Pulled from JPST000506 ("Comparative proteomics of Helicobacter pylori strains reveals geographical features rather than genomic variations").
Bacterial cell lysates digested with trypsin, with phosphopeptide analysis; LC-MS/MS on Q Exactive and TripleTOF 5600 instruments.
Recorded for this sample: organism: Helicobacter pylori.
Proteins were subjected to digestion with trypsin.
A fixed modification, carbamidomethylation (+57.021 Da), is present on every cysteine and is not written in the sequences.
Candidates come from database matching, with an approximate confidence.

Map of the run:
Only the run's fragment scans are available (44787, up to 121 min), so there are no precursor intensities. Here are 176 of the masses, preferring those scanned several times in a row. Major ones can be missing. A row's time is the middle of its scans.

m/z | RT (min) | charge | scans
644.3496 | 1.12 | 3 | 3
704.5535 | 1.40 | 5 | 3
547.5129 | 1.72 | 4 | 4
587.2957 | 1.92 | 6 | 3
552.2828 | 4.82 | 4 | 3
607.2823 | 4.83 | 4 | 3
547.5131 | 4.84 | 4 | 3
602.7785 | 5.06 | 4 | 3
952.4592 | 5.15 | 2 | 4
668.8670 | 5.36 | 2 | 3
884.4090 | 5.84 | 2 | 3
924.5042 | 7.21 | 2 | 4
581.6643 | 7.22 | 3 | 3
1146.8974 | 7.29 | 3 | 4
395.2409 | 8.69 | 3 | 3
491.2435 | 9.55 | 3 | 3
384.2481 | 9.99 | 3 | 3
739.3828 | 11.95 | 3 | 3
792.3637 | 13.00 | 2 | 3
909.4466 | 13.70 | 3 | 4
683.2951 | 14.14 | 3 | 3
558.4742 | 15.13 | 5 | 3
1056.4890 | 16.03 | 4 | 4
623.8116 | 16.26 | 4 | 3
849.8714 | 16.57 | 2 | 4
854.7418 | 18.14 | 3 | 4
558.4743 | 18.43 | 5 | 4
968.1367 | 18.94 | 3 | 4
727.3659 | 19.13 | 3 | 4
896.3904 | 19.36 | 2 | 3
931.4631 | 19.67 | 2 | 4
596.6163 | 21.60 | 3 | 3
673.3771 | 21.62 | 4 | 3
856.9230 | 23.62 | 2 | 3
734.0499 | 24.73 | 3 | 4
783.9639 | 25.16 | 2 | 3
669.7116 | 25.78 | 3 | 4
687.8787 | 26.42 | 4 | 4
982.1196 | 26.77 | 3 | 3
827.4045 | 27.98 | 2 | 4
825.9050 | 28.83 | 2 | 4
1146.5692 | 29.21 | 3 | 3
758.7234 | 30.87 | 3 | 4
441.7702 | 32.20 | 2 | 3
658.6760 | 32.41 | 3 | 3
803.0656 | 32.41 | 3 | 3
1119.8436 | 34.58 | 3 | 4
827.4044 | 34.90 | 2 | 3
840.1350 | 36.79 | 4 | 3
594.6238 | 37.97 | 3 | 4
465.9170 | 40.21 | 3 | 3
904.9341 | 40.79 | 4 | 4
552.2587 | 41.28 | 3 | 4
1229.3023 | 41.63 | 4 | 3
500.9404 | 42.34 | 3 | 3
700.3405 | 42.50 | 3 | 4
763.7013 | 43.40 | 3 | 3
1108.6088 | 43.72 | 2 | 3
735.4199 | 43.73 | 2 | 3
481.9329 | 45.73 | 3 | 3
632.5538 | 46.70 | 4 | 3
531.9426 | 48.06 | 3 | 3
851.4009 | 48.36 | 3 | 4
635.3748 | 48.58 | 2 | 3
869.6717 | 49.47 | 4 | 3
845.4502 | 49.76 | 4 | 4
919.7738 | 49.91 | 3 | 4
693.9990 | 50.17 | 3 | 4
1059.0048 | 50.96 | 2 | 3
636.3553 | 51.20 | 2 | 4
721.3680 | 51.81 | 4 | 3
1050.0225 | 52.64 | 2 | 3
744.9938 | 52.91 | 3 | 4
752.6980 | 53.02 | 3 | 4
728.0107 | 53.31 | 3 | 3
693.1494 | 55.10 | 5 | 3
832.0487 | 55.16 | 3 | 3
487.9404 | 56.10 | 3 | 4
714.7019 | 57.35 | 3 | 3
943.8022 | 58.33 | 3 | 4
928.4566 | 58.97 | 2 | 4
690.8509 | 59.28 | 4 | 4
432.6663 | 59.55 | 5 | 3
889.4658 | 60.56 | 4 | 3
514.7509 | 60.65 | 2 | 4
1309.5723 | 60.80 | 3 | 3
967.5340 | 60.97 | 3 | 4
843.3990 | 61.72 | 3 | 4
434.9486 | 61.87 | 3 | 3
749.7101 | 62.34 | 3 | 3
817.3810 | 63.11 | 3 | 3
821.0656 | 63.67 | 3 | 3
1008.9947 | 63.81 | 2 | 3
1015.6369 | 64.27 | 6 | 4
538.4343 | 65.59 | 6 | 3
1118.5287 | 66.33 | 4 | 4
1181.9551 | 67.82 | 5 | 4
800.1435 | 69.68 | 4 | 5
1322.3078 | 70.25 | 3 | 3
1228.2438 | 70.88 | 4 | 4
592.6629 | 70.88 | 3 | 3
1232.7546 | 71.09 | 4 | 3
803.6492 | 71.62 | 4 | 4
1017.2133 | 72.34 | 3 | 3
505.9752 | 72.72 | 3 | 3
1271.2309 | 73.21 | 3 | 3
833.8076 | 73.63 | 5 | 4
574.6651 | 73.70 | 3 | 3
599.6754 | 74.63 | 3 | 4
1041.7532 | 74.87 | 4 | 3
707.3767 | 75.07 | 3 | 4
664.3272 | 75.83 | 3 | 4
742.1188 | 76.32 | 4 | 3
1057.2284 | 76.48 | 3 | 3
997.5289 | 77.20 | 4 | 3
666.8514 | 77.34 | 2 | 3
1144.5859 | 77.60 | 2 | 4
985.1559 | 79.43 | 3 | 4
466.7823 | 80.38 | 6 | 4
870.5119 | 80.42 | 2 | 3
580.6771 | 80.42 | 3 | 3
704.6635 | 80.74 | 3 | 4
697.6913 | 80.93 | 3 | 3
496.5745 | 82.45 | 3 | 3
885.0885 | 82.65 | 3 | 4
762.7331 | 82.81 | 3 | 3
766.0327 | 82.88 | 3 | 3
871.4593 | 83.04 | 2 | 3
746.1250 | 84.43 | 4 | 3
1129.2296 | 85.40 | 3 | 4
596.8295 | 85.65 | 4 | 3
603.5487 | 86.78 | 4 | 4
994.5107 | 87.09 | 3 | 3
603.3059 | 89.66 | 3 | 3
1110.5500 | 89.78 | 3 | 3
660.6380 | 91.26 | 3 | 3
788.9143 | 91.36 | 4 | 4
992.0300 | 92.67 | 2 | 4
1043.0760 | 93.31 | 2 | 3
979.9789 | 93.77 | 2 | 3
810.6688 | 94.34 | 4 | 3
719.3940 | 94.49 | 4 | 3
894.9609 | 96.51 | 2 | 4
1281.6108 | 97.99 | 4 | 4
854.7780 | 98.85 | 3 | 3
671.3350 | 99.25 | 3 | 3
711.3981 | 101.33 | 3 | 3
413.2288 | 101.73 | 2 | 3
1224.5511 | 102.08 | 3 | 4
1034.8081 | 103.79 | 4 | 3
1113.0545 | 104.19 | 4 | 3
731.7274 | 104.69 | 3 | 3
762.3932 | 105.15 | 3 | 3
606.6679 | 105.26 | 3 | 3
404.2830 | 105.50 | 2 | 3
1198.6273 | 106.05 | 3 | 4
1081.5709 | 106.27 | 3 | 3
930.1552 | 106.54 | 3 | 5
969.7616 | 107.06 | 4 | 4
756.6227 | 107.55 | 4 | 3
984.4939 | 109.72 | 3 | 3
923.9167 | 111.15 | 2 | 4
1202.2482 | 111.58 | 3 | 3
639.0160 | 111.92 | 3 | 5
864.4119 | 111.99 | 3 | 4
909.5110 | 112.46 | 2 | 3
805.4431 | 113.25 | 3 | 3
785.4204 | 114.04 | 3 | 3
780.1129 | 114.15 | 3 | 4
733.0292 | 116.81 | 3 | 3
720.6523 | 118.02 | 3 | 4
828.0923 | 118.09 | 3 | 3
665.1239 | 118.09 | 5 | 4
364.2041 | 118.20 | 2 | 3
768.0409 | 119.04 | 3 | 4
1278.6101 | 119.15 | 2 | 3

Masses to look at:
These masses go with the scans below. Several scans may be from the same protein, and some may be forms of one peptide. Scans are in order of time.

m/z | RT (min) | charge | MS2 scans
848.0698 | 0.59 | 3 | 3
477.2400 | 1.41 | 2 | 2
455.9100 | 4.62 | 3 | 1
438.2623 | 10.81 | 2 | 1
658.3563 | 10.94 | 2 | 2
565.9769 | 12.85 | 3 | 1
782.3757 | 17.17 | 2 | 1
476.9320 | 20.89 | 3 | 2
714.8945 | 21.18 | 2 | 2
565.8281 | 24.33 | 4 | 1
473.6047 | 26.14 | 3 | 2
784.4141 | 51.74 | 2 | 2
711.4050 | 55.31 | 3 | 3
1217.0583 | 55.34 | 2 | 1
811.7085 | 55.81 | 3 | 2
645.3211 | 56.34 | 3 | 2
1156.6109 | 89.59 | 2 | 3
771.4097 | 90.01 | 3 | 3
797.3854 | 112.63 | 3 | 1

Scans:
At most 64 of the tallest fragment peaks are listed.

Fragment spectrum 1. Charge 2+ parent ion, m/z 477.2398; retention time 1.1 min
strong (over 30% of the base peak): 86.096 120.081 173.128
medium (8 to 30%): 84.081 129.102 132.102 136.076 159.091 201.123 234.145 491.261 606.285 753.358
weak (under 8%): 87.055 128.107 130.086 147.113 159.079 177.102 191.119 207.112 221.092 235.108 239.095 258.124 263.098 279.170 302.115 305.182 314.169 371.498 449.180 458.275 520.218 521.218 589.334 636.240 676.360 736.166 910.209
Possible peptides:
1. SLFDWASK	99%
Source protein: NADPH flavin oxidoreductase (frxA, V5SJG5)
Peak annotations:
- 84.081: immonium K-NH3
- 86.096: immonium L/I
- 120.081: immonium F
- 129.102: y1-H2O
- 130.086: y1-NH3
- 147.113: y1
- 159.091: immonium W
- 173.128: a2
- 201.123: b2
- 234.145: y2
- 258.124: int WA
- 302.115: int DW
- 305.182: y3
- 449.180: int FDW
- 491.261: y4
- 520.218: int FDWA
- 606.285: y5
- 753.358: y6

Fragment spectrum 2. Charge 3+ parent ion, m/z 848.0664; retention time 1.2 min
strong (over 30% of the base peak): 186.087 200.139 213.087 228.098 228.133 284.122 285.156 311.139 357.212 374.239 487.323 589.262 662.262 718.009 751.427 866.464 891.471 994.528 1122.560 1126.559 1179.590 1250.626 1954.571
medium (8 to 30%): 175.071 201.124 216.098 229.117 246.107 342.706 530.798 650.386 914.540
Possible peptides:
1. SSATAEDLPDASFAGQQDTYLNIK	99%
Source protein: Phosphoenolpyruvate synthase (ppsA, P56070)
Peak annotations:
- 175.071: b2
- 186.087: int GQ
- 200.139: int LN-CO
- 201.124: int DL-CO
- 213.087: int PD
- 228.098: b3-H2O
- 228.133: int LN
- 229.117: int DL
- 246.107: b3
- 284.122: int PDA
- 357.212: y3-NH3
- 374.239: y3
- 487.323: y4
- 589.262: int PDASFA
- 650.386: y5
- 662.262: b7
- 751.427: y6
- 866.464: y7
- 994.528: y8
- 1122.560: y9
- 1179.590: y10
- 1250.626: y11

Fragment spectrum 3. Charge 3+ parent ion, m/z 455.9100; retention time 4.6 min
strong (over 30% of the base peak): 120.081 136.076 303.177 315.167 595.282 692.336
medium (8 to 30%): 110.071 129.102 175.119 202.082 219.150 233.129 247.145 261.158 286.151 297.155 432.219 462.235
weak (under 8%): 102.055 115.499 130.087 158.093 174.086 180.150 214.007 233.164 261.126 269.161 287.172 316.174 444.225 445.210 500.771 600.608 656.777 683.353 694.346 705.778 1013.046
Possible peptides:
1. NSLFVLPYEQR	99%
Source protein: phospholipase D (pld, A0A377RMW2)
Peak annotations:
- 102.055: immonium E
- 120.081: immonium F
- 136.076: immonium Y
- 158.093: y1-NH3
- 174.086: a2
- 175.119: y1
- 202.082: b2
- 219.150: int FV-CO
- 233.129: int PY-CO
- 233.164: int LF-CO
- 247.145: int FV
- 261.126: int PY
- 261.158: int LF
- 286.151: y2-NH3
- 287.172: a3
- 297.155: b3-H2O
- 303.177: y2
- 315.167: b3
- 432.219: y3
- 444.225: b4-H2O
- 445.210: b4-NH3
- 462.235: b4
- 595.282: y4
- 692.336: y5

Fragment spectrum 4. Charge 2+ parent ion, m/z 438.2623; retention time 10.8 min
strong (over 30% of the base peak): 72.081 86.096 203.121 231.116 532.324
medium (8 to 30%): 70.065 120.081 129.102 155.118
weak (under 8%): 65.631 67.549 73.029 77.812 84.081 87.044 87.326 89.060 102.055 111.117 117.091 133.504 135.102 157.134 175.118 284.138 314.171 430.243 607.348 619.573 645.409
Possible peptides:
1. VMIPFLR	80%
2. anything else	20%
Source protein: Phosphoenolpyruvate synthase (ppsA, P56070), if the peptide is right
Peak annotations:
- 70.065: immonium P
- 72.081: immonium V
- 86.096: immonium L/I
- 120.081: immonium F
- 175.118: y1
- 203.121: a2
- 231.116: b2
- 532.324: y4
- 645.409: y5

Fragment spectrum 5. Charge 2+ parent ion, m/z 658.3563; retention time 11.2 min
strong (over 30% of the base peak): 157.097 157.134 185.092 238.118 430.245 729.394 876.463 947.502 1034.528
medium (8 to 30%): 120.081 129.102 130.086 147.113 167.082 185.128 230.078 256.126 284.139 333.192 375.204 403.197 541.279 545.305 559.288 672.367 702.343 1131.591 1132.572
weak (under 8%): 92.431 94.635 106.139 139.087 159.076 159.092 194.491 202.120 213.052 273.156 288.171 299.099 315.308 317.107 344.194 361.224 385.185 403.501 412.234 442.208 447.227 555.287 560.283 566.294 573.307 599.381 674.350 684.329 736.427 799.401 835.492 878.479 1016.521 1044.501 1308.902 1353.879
Possible peptides:
1. LAPSAFGLEPWK	99%
Source protein: NADPH flavin oxidoreductase (frxA, V5SJG5)
Peak annotations:
- 120.081: immonium F
- 129.102: y1-H2O
- 130.086: y1-NH3
- 147.113: y1
- 157.097: int PS-CO
- 157.134: a2
- 159.076: int SA
- 159.092: immonium W
- 167.082: int PS-H2O
- 185.092: int PS
- 185.128: b2
- 284.139: int PW
- 333.192: y2
- 403.197: int PSAF
- 412.234: y3-H2O
- 430.245: y3
- 447.227: int FGLE
- 541.279: y4-H2O
- 559.288: y4
- 566.294: y10++
- 573.307: int PSAFGL
- 672.367: y5
- 729.394: y6
- 876.463: y7
- 947.502: y8
- 1016.521: y9-H2O
- 1034.528: y9
- 1131.591: y10

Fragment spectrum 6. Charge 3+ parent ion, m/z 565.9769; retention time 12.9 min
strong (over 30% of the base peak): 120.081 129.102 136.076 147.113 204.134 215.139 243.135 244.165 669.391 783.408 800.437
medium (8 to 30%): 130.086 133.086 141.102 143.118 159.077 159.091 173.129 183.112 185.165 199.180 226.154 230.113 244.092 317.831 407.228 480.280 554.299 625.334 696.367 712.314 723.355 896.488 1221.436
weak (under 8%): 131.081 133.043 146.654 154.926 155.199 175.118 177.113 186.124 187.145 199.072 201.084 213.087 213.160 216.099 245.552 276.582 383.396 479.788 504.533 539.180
Possible peptides:
1. KIAEGIGMISAAFYPK	99%
Source protein: Phosphoenolpyruvate synthase (ppsA, P56070)
Peak annotations:
- 120.081: immonium F
- 129.102: y1-H2O
- 130.086: y1-NH3
- 131.081: int SA-CO
- 136.076: immonium Y
- 147.113: y1
- 159.077: int SA
- 226.154: y2-H2O
- 230.113: int SAA
- 244.165: y2
- 407.228: y3
- 554.299: y4
- 625.334: y5
- 669.391: b7
- 696.367: y6
- 783.408: y7
- 800.437: b8
- 896.488: y8

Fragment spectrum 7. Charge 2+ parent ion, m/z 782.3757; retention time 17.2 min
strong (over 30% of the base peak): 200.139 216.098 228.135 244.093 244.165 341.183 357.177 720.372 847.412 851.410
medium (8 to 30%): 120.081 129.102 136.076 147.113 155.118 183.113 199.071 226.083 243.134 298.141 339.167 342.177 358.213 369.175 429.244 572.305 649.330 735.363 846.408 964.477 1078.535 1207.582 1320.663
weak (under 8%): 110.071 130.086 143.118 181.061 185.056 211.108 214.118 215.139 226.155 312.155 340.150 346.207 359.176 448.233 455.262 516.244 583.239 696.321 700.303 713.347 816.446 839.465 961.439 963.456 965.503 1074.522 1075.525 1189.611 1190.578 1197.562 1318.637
Possible peptides:
1. NEIENLMAGYANPK	99%
Source protein: Phosphoenolpyruvate synthase (ppsA, P56070)
Peak annotations:
- 129.102: y1-H2O
- 130.086: y1-NH3
- 136.076: immonium Y
- 147.113: y1
- 200.139: int NL-CO
- 215.139: int EI-CO
- 216.098: a2
- 226.083: b2-H2O
- 226.155: y2-H2O
- 228.135: int NL
- 243.134: int EI
- 244.093: b2
- 244.165: y2
- 339.167: b3-H2O
- 340.150: b3-NH3
- 341.183: y3-NH3
- 357.177: b3
- 358.213: y3
- 359.176: int NLM
- 429.244: y4
- 583.239: b5-NH3
- 649.330: y6
- 696.321: b6-NH3
- 713.347: b6
- 720.372: y7
- 851.410: y8
- 1078.535: y10
- 1207.582: y11
- 1320.663: y12

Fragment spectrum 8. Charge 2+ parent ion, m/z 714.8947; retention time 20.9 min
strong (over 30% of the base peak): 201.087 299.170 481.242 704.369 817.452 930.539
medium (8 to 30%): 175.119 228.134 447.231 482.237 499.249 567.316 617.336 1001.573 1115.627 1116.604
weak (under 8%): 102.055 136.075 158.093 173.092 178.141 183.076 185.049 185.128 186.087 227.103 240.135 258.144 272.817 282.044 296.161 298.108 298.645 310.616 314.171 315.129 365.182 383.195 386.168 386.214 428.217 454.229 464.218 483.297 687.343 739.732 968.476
Possible peptides:
1. EALNALISGISNAR	99%
Source protein: phospholipase D (pld, A0A377RMW2)
Peak annotations:
- 102.055: a1
- 158.093: y1-NH3
- 173.092: a2
- 175.119: y1
- 183.076: b2-H2O
- 185.128: int AL
- 186.087: int NA
- 201.087: b2
- 228.134: int LN
- 240.135: int ISG-H2O
- 258.144: int ISG
- 296.161: b3-H2O
- 299.170: int ALN
- 314.171: b3
- 428.217: b4
- 447.231: y4
- 481.242: b5-H2O
- 499.249: b5
- 617.336: y6
- 687.343: y7-NH3
- 704.369: y7
- 817.452: y8
- 930.539: y9
- 1001.573: y10
- 1115.627: y11

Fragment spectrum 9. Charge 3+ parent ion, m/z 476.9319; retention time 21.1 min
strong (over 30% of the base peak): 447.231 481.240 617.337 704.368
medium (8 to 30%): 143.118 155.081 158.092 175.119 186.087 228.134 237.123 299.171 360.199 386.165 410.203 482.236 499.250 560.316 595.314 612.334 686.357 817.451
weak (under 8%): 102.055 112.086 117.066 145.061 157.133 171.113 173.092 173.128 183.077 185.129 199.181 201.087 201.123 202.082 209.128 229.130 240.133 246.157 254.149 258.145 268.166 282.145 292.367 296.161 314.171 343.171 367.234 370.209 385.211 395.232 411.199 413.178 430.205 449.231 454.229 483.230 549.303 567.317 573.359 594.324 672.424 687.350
The same neutral mass as scan 8, in a different charge state and at about the same time. The peaks in common include scan 8's b2, b3, b5, y1, y4, y6, y7 and y8.
Possible peptides:
1. EALNALISGISNAR	99%
Source protein: phospholipase D (pld, A0A377RMW2)
Peak annotations:
- 102.055: a1
- 112.086: immonium R-NH3
- 117.066: int SG-CO
- 143.118: int GI-CO
- 145.061: int SG
- 157.133: int AL-CO
- 158.092: y1-NH3
- 171.113: int GI
- 173.092: a2
- 173.128: int IS-CO
- 175.119: y1
- 183.077: b2-H2O
- 185.129: int AL
- 186.087: int NA
- 201.087: b2
- 201.123: int IS
- 202.082: int SN
- 228.134: int LN
- 229.130: y2-NH3
- 240.133: int ISG-H2O
- 246.157: y2
- 258.145: int ISG
- 296.161: b3-H2O
- 299.171: int ALN
- 314.171: b3
- 343.171: y3-NH3
- 360.199: y3
- 370.209: int ALNA
- 410.203: b4-H2O
- 430.205: y4-NH3
- 447.231: y4
- 481.240: b5-H2O
- 499.250: b5
- 549.303: y11-H2O++
- 560.316: y5
- 594.324: b6-H2O
- 595.314: b6-NH3
- 612.334: b6
- 617.337: y6
- 686.357: y7-H2O
- 704.368: y7
- 817.451: y8

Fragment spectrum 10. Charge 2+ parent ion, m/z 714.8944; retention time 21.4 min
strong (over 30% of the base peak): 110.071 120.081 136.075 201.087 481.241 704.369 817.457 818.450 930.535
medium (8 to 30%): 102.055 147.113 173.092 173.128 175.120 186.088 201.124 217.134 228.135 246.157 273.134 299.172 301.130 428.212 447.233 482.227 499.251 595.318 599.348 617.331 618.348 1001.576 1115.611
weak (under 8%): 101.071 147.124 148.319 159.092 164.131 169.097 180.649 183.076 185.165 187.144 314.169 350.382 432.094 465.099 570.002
Same neutral mass as scan 9, at another charge and at about the same time. The peaks in common include that scan's b3, b5, y1, y2, y4, y6, y7 and y8.
Possible peptides:
1. EALNALISGISNAR	99%
Source protein: phospholipase D (pld, A0A377RMW2)
Peak annotations:
- 102.055: a1
- 173.092: a2
- 173.128: int IS-CO
- 175.120: y1
- 183.076: b2-H2O
- 186.088: int NA
- 201.087: b2
- 201.124: int IS
- 228.135: int LN
- 246.157: y2
- 299.172: int ALN
- 314.169: b3
- 428.212: b4
- 447.233: y4
- 481.241: b5-H2O
- 482.227: b5-NH3
- 499.251: b5
- 595.318: b6-NH3
- 617.331: y6
- 704.369: y7
- 817.457: y8
- 930.535: y9
- 1001.576: y10
- 1115.611: y11

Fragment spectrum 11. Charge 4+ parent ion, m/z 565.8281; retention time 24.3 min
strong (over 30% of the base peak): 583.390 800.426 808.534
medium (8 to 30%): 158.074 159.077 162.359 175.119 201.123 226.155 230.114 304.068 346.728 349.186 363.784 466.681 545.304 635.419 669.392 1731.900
Compared with scan 6, this peptide measures about 564.37 Da heavier. Recurring here: that scan's b7 and b8. Shifted by that mass: scan 6's y2 to 808.534 (y7 here).
Possible peptides:
1. KIAEGIGMISAAFYPKPVIVR	90%
Source protein: Phosphoenolpyruvate synthase (ppsA, P56070)
Peak annotations:
- 159.077: int SA
- 175.119: y1
- 201.123: int IS
- 226.155: int PK
- 230.114: int SAA
- 583.390: y5
- 669.392: b7
- 800.426: b8
- 808.534: y7

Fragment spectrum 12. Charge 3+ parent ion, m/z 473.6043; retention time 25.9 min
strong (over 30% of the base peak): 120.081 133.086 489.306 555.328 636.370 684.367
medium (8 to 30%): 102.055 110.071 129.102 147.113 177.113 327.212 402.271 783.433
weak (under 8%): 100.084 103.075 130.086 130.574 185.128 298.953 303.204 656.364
Possible peptides:
1. RGLIDEVFSVGVK	99%
Source protein: Flagellum-specific ATP synthase (fliI, Q9ZJJ3)
Peak annotations:
- 102.055: immonium E
- 120.081: immonium F
- 129.102: y1-H2O
- 130.086: y1-NH3
- 147.113: y1
- 303.204: y3
- 327.212: b3
- 402.271: y4
- 489.306: y5
- 555.328: b5
- 636.370: y6
- 684.367: b6
- 783.433: b7

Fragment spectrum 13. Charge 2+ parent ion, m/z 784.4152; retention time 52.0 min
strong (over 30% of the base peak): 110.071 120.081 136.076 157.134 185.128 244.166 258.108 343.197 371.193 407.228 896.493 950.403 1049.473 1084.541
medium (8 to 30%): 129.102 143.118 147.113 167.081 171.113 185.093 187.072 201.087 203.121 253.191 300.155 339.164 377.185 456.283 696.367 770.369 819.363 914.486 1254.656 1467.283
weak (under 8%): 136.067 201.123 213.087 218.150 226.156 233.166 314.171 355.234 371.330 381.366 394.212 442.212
Compared with scan 6, the neutral mass is about 128.09 Da lighter. Recurring here: scan 6's y1, y2, y3, y6 and y8.
Possible peptides:
1. IAEGIGMISAAFYPK	99%
Source protein: Phosphoenolpyruvate synthase (ppsA, P56070)
Peak annotations:
- 120.081: immonium F
- 129.102: y1-H2O
- 136.076: immonium Y
- 143.118: int GI-CO
- 147.113: y1
- 157.134: a2
- 171.113: int GI
- 185.128: b2
- 187.072: int EG
- 201.087: int AE
- 201.123: int IS
- 226.156: y2-H2O
- 244.166: y2
- 258.108: int AEG
- 300.155: int EGI
- 314.171: b3
- 343.197: a4
- 371.193: b4
- 377.185: int SAAF
- 407.228: y3
- 696.367: y6
- 896.493: y8
- 1084.541: y10
- 1254.656: y12

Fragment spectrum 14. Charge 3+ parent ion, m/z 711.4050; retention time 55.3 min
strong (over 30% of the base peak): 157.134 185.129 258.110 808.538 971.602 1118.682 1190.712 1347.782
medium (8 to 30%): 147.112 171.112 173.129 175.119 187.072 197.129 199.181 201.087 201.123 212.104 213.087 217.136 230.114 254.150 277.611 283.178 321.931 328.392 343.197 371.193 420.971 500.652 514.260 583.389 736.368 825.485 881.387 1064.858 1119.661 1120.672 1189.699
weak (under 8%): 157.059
Compared with scan 11, the neutral mass is about 128.09 Da lighter. Shared peaks include scan 11's y1, y5 and y7.
Possible peptides:
1. IAEGIGMISAAFYPKPVIVR	90%
Source protein: Phosphoenolpyruvate synthase (ppsA, P56070)
Peak annotations:
- 157.134: a2
- 171.112: int GI
- 173.129: int IS-CO
- 175.119: y1
- 185.129: b2
- 187.072: int EG
- 197.129: int PV
- 201.087: int AE
- 201.123: int IS
- 212.104: int SAA-H2O
- 230.114: int SAA
- 258.110: int AEG
- 343.197: a4
- 371.193: b4
- 583.389: y5
- 808.538: y7
- 971.602: y8
- 1118.682: y9
- 1189.699: y10
- 1347.782: y12

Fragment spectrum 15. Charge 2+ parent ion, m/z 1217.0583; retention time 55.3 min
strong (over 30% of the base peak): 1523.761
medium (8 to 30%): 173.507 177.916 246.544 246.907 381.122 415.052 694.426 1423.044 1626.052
Possible peptides:
1. YCGICGQAPSDYPEVTEFLVK	60%
2. anything else	40%
Source protein: Phosphoenolpyruvate synthase (ppsA, P56070), if the peptide is right
Peak annotations:
- 381.122: b3
- 1523.761: y13

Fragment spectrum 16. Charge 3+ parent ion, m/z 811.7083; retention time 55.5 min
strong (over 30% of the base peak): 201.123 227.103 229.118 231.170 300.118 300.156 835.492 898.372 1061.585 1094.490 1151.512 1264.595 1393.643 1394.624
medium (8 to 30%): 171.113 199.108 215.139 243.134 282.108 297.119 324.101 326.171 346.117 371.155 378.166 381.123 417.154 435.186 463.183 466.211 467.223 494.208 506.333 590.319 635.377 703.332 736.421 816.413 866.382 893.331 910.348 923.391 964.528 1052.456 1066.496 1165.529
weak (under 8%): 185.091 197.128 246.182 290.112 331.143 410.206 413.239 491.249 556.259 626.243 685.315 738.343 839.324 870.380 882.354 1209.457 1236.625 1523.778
Possible peptides:
1. YCGICGQAPSDYPEVTEFLVK	99%
Source protein: Phosphoenolpyruvate synthase (ppsA, P56070)
Peak annotations:
- 246.182: y2
- 282.108: int PSD-H2O
- 300.118: int PSD
- 324.101: b2
- 326.171: int PEV
- 331.143: int CGI
- 346.117: int CGQ
- 371.155: int APSD
- 378.166: int TEF
- 381.123: b3
- 417.154: int CGQA
- 463.183: int PSDY
- 466.211: a4
- 491.249: int TEFL
- 494.208: b4
- 506.333: y4
- 556.259: int PEVTE
- 635.377: y5
- 703.332: int PEVTEF
- 736.421: y6
- 835.492: y7
- 839.324: b7
- 882.354: a8
- 893.331: b8-NH3
- 910.348: b8
- 964.528: y8
- 1061.585: y9
- 1209.457: b11
- 1523.778: y13

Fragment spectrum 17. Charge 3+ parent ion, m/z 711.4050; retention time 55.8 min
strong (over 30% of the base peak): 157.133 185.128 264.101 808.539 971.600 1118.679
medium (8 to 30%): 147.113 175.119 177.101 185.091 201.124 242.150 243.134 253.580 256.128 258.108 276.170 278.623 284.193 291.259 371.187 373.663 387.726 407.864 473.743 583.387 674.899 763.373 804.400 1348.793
Same precursor as scan 14. The peaks in common include scan 14's b2, b4, y1, y5, y7, y8 and y9.
Possible peptides:
1. IAEGIGMISAAFYPKPVIVR	90%
Source protein: Phosphoenolpyruvate synthase (ppsA, P56070)
Peak annotations:
- 157.133: a2
- 175.119: y1
- 185.128: b2
- 201.124: int IS
- 258.108: int AEG
- 371.187: b4
- 583.387: y5
- 808.539: y7
- 971.600: y8
- 1118.679: y9

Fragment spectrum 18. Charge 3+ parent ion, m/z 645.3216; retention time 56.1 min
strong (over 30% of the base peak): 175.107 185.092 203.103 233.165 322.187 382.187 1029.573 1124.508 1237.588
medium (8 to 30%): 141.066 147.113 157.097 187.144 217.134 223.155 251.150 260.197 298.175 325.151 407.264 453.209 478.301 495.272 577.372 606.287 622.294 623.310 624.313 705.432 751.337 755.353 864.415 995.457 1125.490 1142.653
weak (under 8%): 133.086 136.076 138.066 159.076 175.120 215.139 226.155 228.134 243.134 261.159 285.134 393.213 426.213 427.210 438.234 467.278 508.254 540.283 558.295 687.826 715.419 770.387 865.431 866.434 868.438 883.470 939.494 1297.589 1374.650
Possible peptides:
1. TTIPFHLEMLENADFR	50%
2. TTIPFHIEMLENADFR	50%
Source protein: Biotin carboxylase (EGW01_02270, A0A3N5DD14)
Peak annotations, assuming the first:
- 175.107: a2
- 175.120: y1
- 185.092: b2-H2O
- 187.144: int TI-CO
- 203.103: b2
- 215.139: int TI
- 223.155: int HL-CO
- 243.134: int LE
- 251.150: int HL
- 285.134: int FH
- 298.175: b3-H2O
- 322.187: y2
- 382.187: int PFH
- 495.272: int IPFH
- 508.254: y4
- 622.294: y5
- 624.313: int PFHLE
- 687.826: y11++
- 751.337: y6
- 755.353: int PFHLEM
- 864.415: y7
- 866.434: y14++
- 939.494: b8
- 995.457: y8
- 1124.508: y9
- 1237.588: y10
- 1374.650: y11

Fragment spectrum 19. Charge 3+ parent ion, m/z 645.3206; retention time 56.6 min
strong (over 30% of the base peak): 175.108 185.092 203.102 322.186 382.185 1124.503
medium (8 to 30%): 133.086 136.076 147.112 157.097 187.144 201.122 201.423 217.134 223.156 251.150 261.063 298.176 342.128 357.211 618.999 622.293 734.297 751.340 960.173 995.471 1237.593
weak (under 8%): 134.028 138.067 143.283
Possible peptides:
1. TTIPFHLEMLENADFR	45%
2. TTIPFHIEMLENADFR	45%
Source protein: Biotin carboxylase (EGW01_02270, A0A3N5DD14)
Peak annotations, assuming the first:
- 175.108: a2
- 185.092: b2-H2O
- 203.102: b2
- 223.156: int HL-CO
- 251.150: int HL
- 298.176: b3-H2O
- 322.186: y2
- 382.185: int PFH
- 622.293: y5
- 734.297: y6-NH3
- 751.340: y6
- 995.471: y8
- 1124.503: y9
- 1237.593: y10

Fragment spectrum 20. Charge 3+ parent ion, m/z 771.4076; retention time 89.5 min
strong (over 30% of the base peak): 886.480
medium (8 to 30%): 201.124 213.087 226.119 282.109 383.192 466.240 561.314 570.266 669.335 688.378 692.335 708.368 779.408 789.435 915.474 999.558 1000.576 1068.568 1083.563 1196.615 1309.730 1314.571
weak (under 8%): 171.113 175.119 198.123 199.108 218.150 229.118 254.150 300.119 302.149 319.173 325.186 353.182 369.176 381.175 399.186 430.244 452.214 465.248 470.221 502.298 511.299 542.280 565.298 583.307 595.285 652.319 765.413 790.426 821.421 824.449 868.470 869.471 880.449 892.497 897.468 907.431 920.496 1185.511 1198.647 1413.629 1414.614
Possible peptides:
1. EGITSISLNPDSVIPTWNAVAK	90%
Source protein: Phosphoenolpyruvate synthase (ppsA, P56070)
Peak annotations:
- 201.124: y2-NH3
- 218.150: y2
- 282.109: int PDS-H2O
- 300.119: int PDS
- 325.186: int LNP
- 383.192: b4-H2O
- 399.186: int PDSV
- 470.221: b5-H2O
- 502.298: y5
- 570.266: int PTWNA
- 583.307: b6-H2O
- 669.335: int PTWNAV
- 688.378: y6
- 765.413: parent-H2O+++
- 789.435: y7
- 868.470: y8-H2O
- 886.480: y8
- 897.468: b9-H2O
- 915.474: b9
- 999.558: y9
- 1083.563: y21-NH3++

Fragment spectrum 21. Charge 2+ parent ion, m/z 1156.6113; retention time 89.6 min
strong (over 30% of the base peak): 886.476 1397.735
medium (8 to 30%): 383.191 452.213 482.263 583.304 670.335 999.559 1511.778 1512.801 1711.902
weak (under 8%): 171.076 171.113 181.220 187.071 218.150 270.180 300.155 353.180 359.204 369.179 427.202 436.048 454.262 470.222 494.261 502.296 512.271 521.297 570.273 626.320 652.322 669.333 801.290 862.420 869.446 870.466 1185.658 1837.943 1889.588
The same neutral mass as scan 20, in a different charge state and at about the same time. Recurring here: scan 20's y2, y5, y8 and y9.
Possible peptides:
1. EGITSISLNPDSVIPTWNAVAK	90%
Source protein: Phosphoenolpyruvate synthase (ppsA, P56070)
Peak annotations:
- 171.113: int GI
- 187.071: b2
- 218.150: y2
- 300.155: b3
- 383.191: b4-H2O
- 470.222: b5-H2O
- 502.296: y5
- 512.271: int PDSVI
- 583.304: b6-H2O
- 669.333: int PTWNAV
- 670.335: b7-H2O
- 869.446: y8-NH3
- 886.476: y8
- 999.559: y9
- 1185.658: y11
- 1397.735: y13
- 1511.778: y14
- 1711.902: y16

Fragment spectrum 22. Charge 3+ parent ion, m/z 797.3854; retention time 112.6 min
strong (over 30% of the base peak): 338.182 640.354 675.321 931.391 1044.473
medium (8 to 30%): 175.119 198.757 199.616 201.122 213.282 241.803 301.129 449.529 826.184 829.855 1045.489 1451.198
Possible peptides:
1. HYQFVTTINEILNNYSDYR	90%
Source protein: histidine kinase (pfeS, A0A377RNE1)
Peak annotations:
- 175.119: y1
- 201.122: int VT
- 301.129: b2
- 338.182: y2
- 675.321: b5
- 931.391: y7
- 1044.473: y8

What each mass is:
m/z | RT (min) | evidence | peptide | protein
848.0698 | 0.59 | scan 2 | SSATAEDLPDASFAGQQDTYLNIK | ppsA
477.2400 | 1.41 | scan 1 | SLFDWASK | frxA
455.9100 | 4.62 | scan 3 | NSLFVLPYEQR | pld
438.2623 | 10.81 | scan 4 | VMIPFLR (uncertain) | ppsA, if the peptide is right
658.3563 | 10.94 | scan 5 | LAPSAFGLEPWK | frxA
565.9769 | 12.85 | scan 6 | KIAEGIGMISAAFYPK | ppsA
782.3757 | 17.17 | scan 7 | NEIENLMAGYANPK | ppsA
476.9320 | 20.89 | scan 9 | EALNALISGISNAR | pld
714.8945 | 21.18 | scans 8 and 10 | EALNALISGISNAR | pld
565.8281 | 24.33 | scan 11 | KIAEGIGMISAAFYPKPVIVR | ppsA
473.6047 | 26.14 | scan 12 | RGLIDEVFSVGVK | fliI
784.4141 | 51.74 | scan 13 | IAEGIGMISAAFYPK | ppsA
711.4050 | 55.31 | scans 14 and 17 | IAEGIGMISAAFYPKPVIVR | ppsA
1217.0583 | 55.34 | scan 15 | YCGICGQAPSDYPEVTEFLVK (uncertain) | ppsA, if the peptide is right
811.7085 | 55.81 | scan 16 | YCGICGQAPSDYPEVTEFLVK | ppsA
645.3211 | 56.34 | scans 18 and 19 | TTIPFHLEMLENADFR (I or L uncertain) | Biotin carboxylase (A0A3N5DD14)
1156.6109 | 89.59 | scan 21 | EGITSISLNPDSVIPTWNAVAK | ppsA
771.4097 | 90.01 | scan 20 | EGITSISLNPDSVIPTWNAVAK | ppsA
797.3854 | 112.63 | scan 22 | HYQFVTTINEILNNYSDYR | pfeS

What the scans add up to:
- Scans 1 and 5: 2 peptides of NADPH flavin oxidoreductase (frxA, V5SJG5). These scans cover residues 39-50 and 133-140 of its 217 residues.
- Scans 2, 6, 7, 11, 13, 14, 16, 17, 20 and 21: 8 peptides of Phosphoenolpyruvate synthase (ppsA, P56070). These scans cover residues 124-147, 549-562, 568-588 and 757-799 of its 812 residues. Scans 4 and 15 may belong here too.
- Scans 3, 8, 9 and 10: 2 peptides of phospholipase D (pld, A0A377RMW2). These scans cover residues 25-49 of its 180 residues.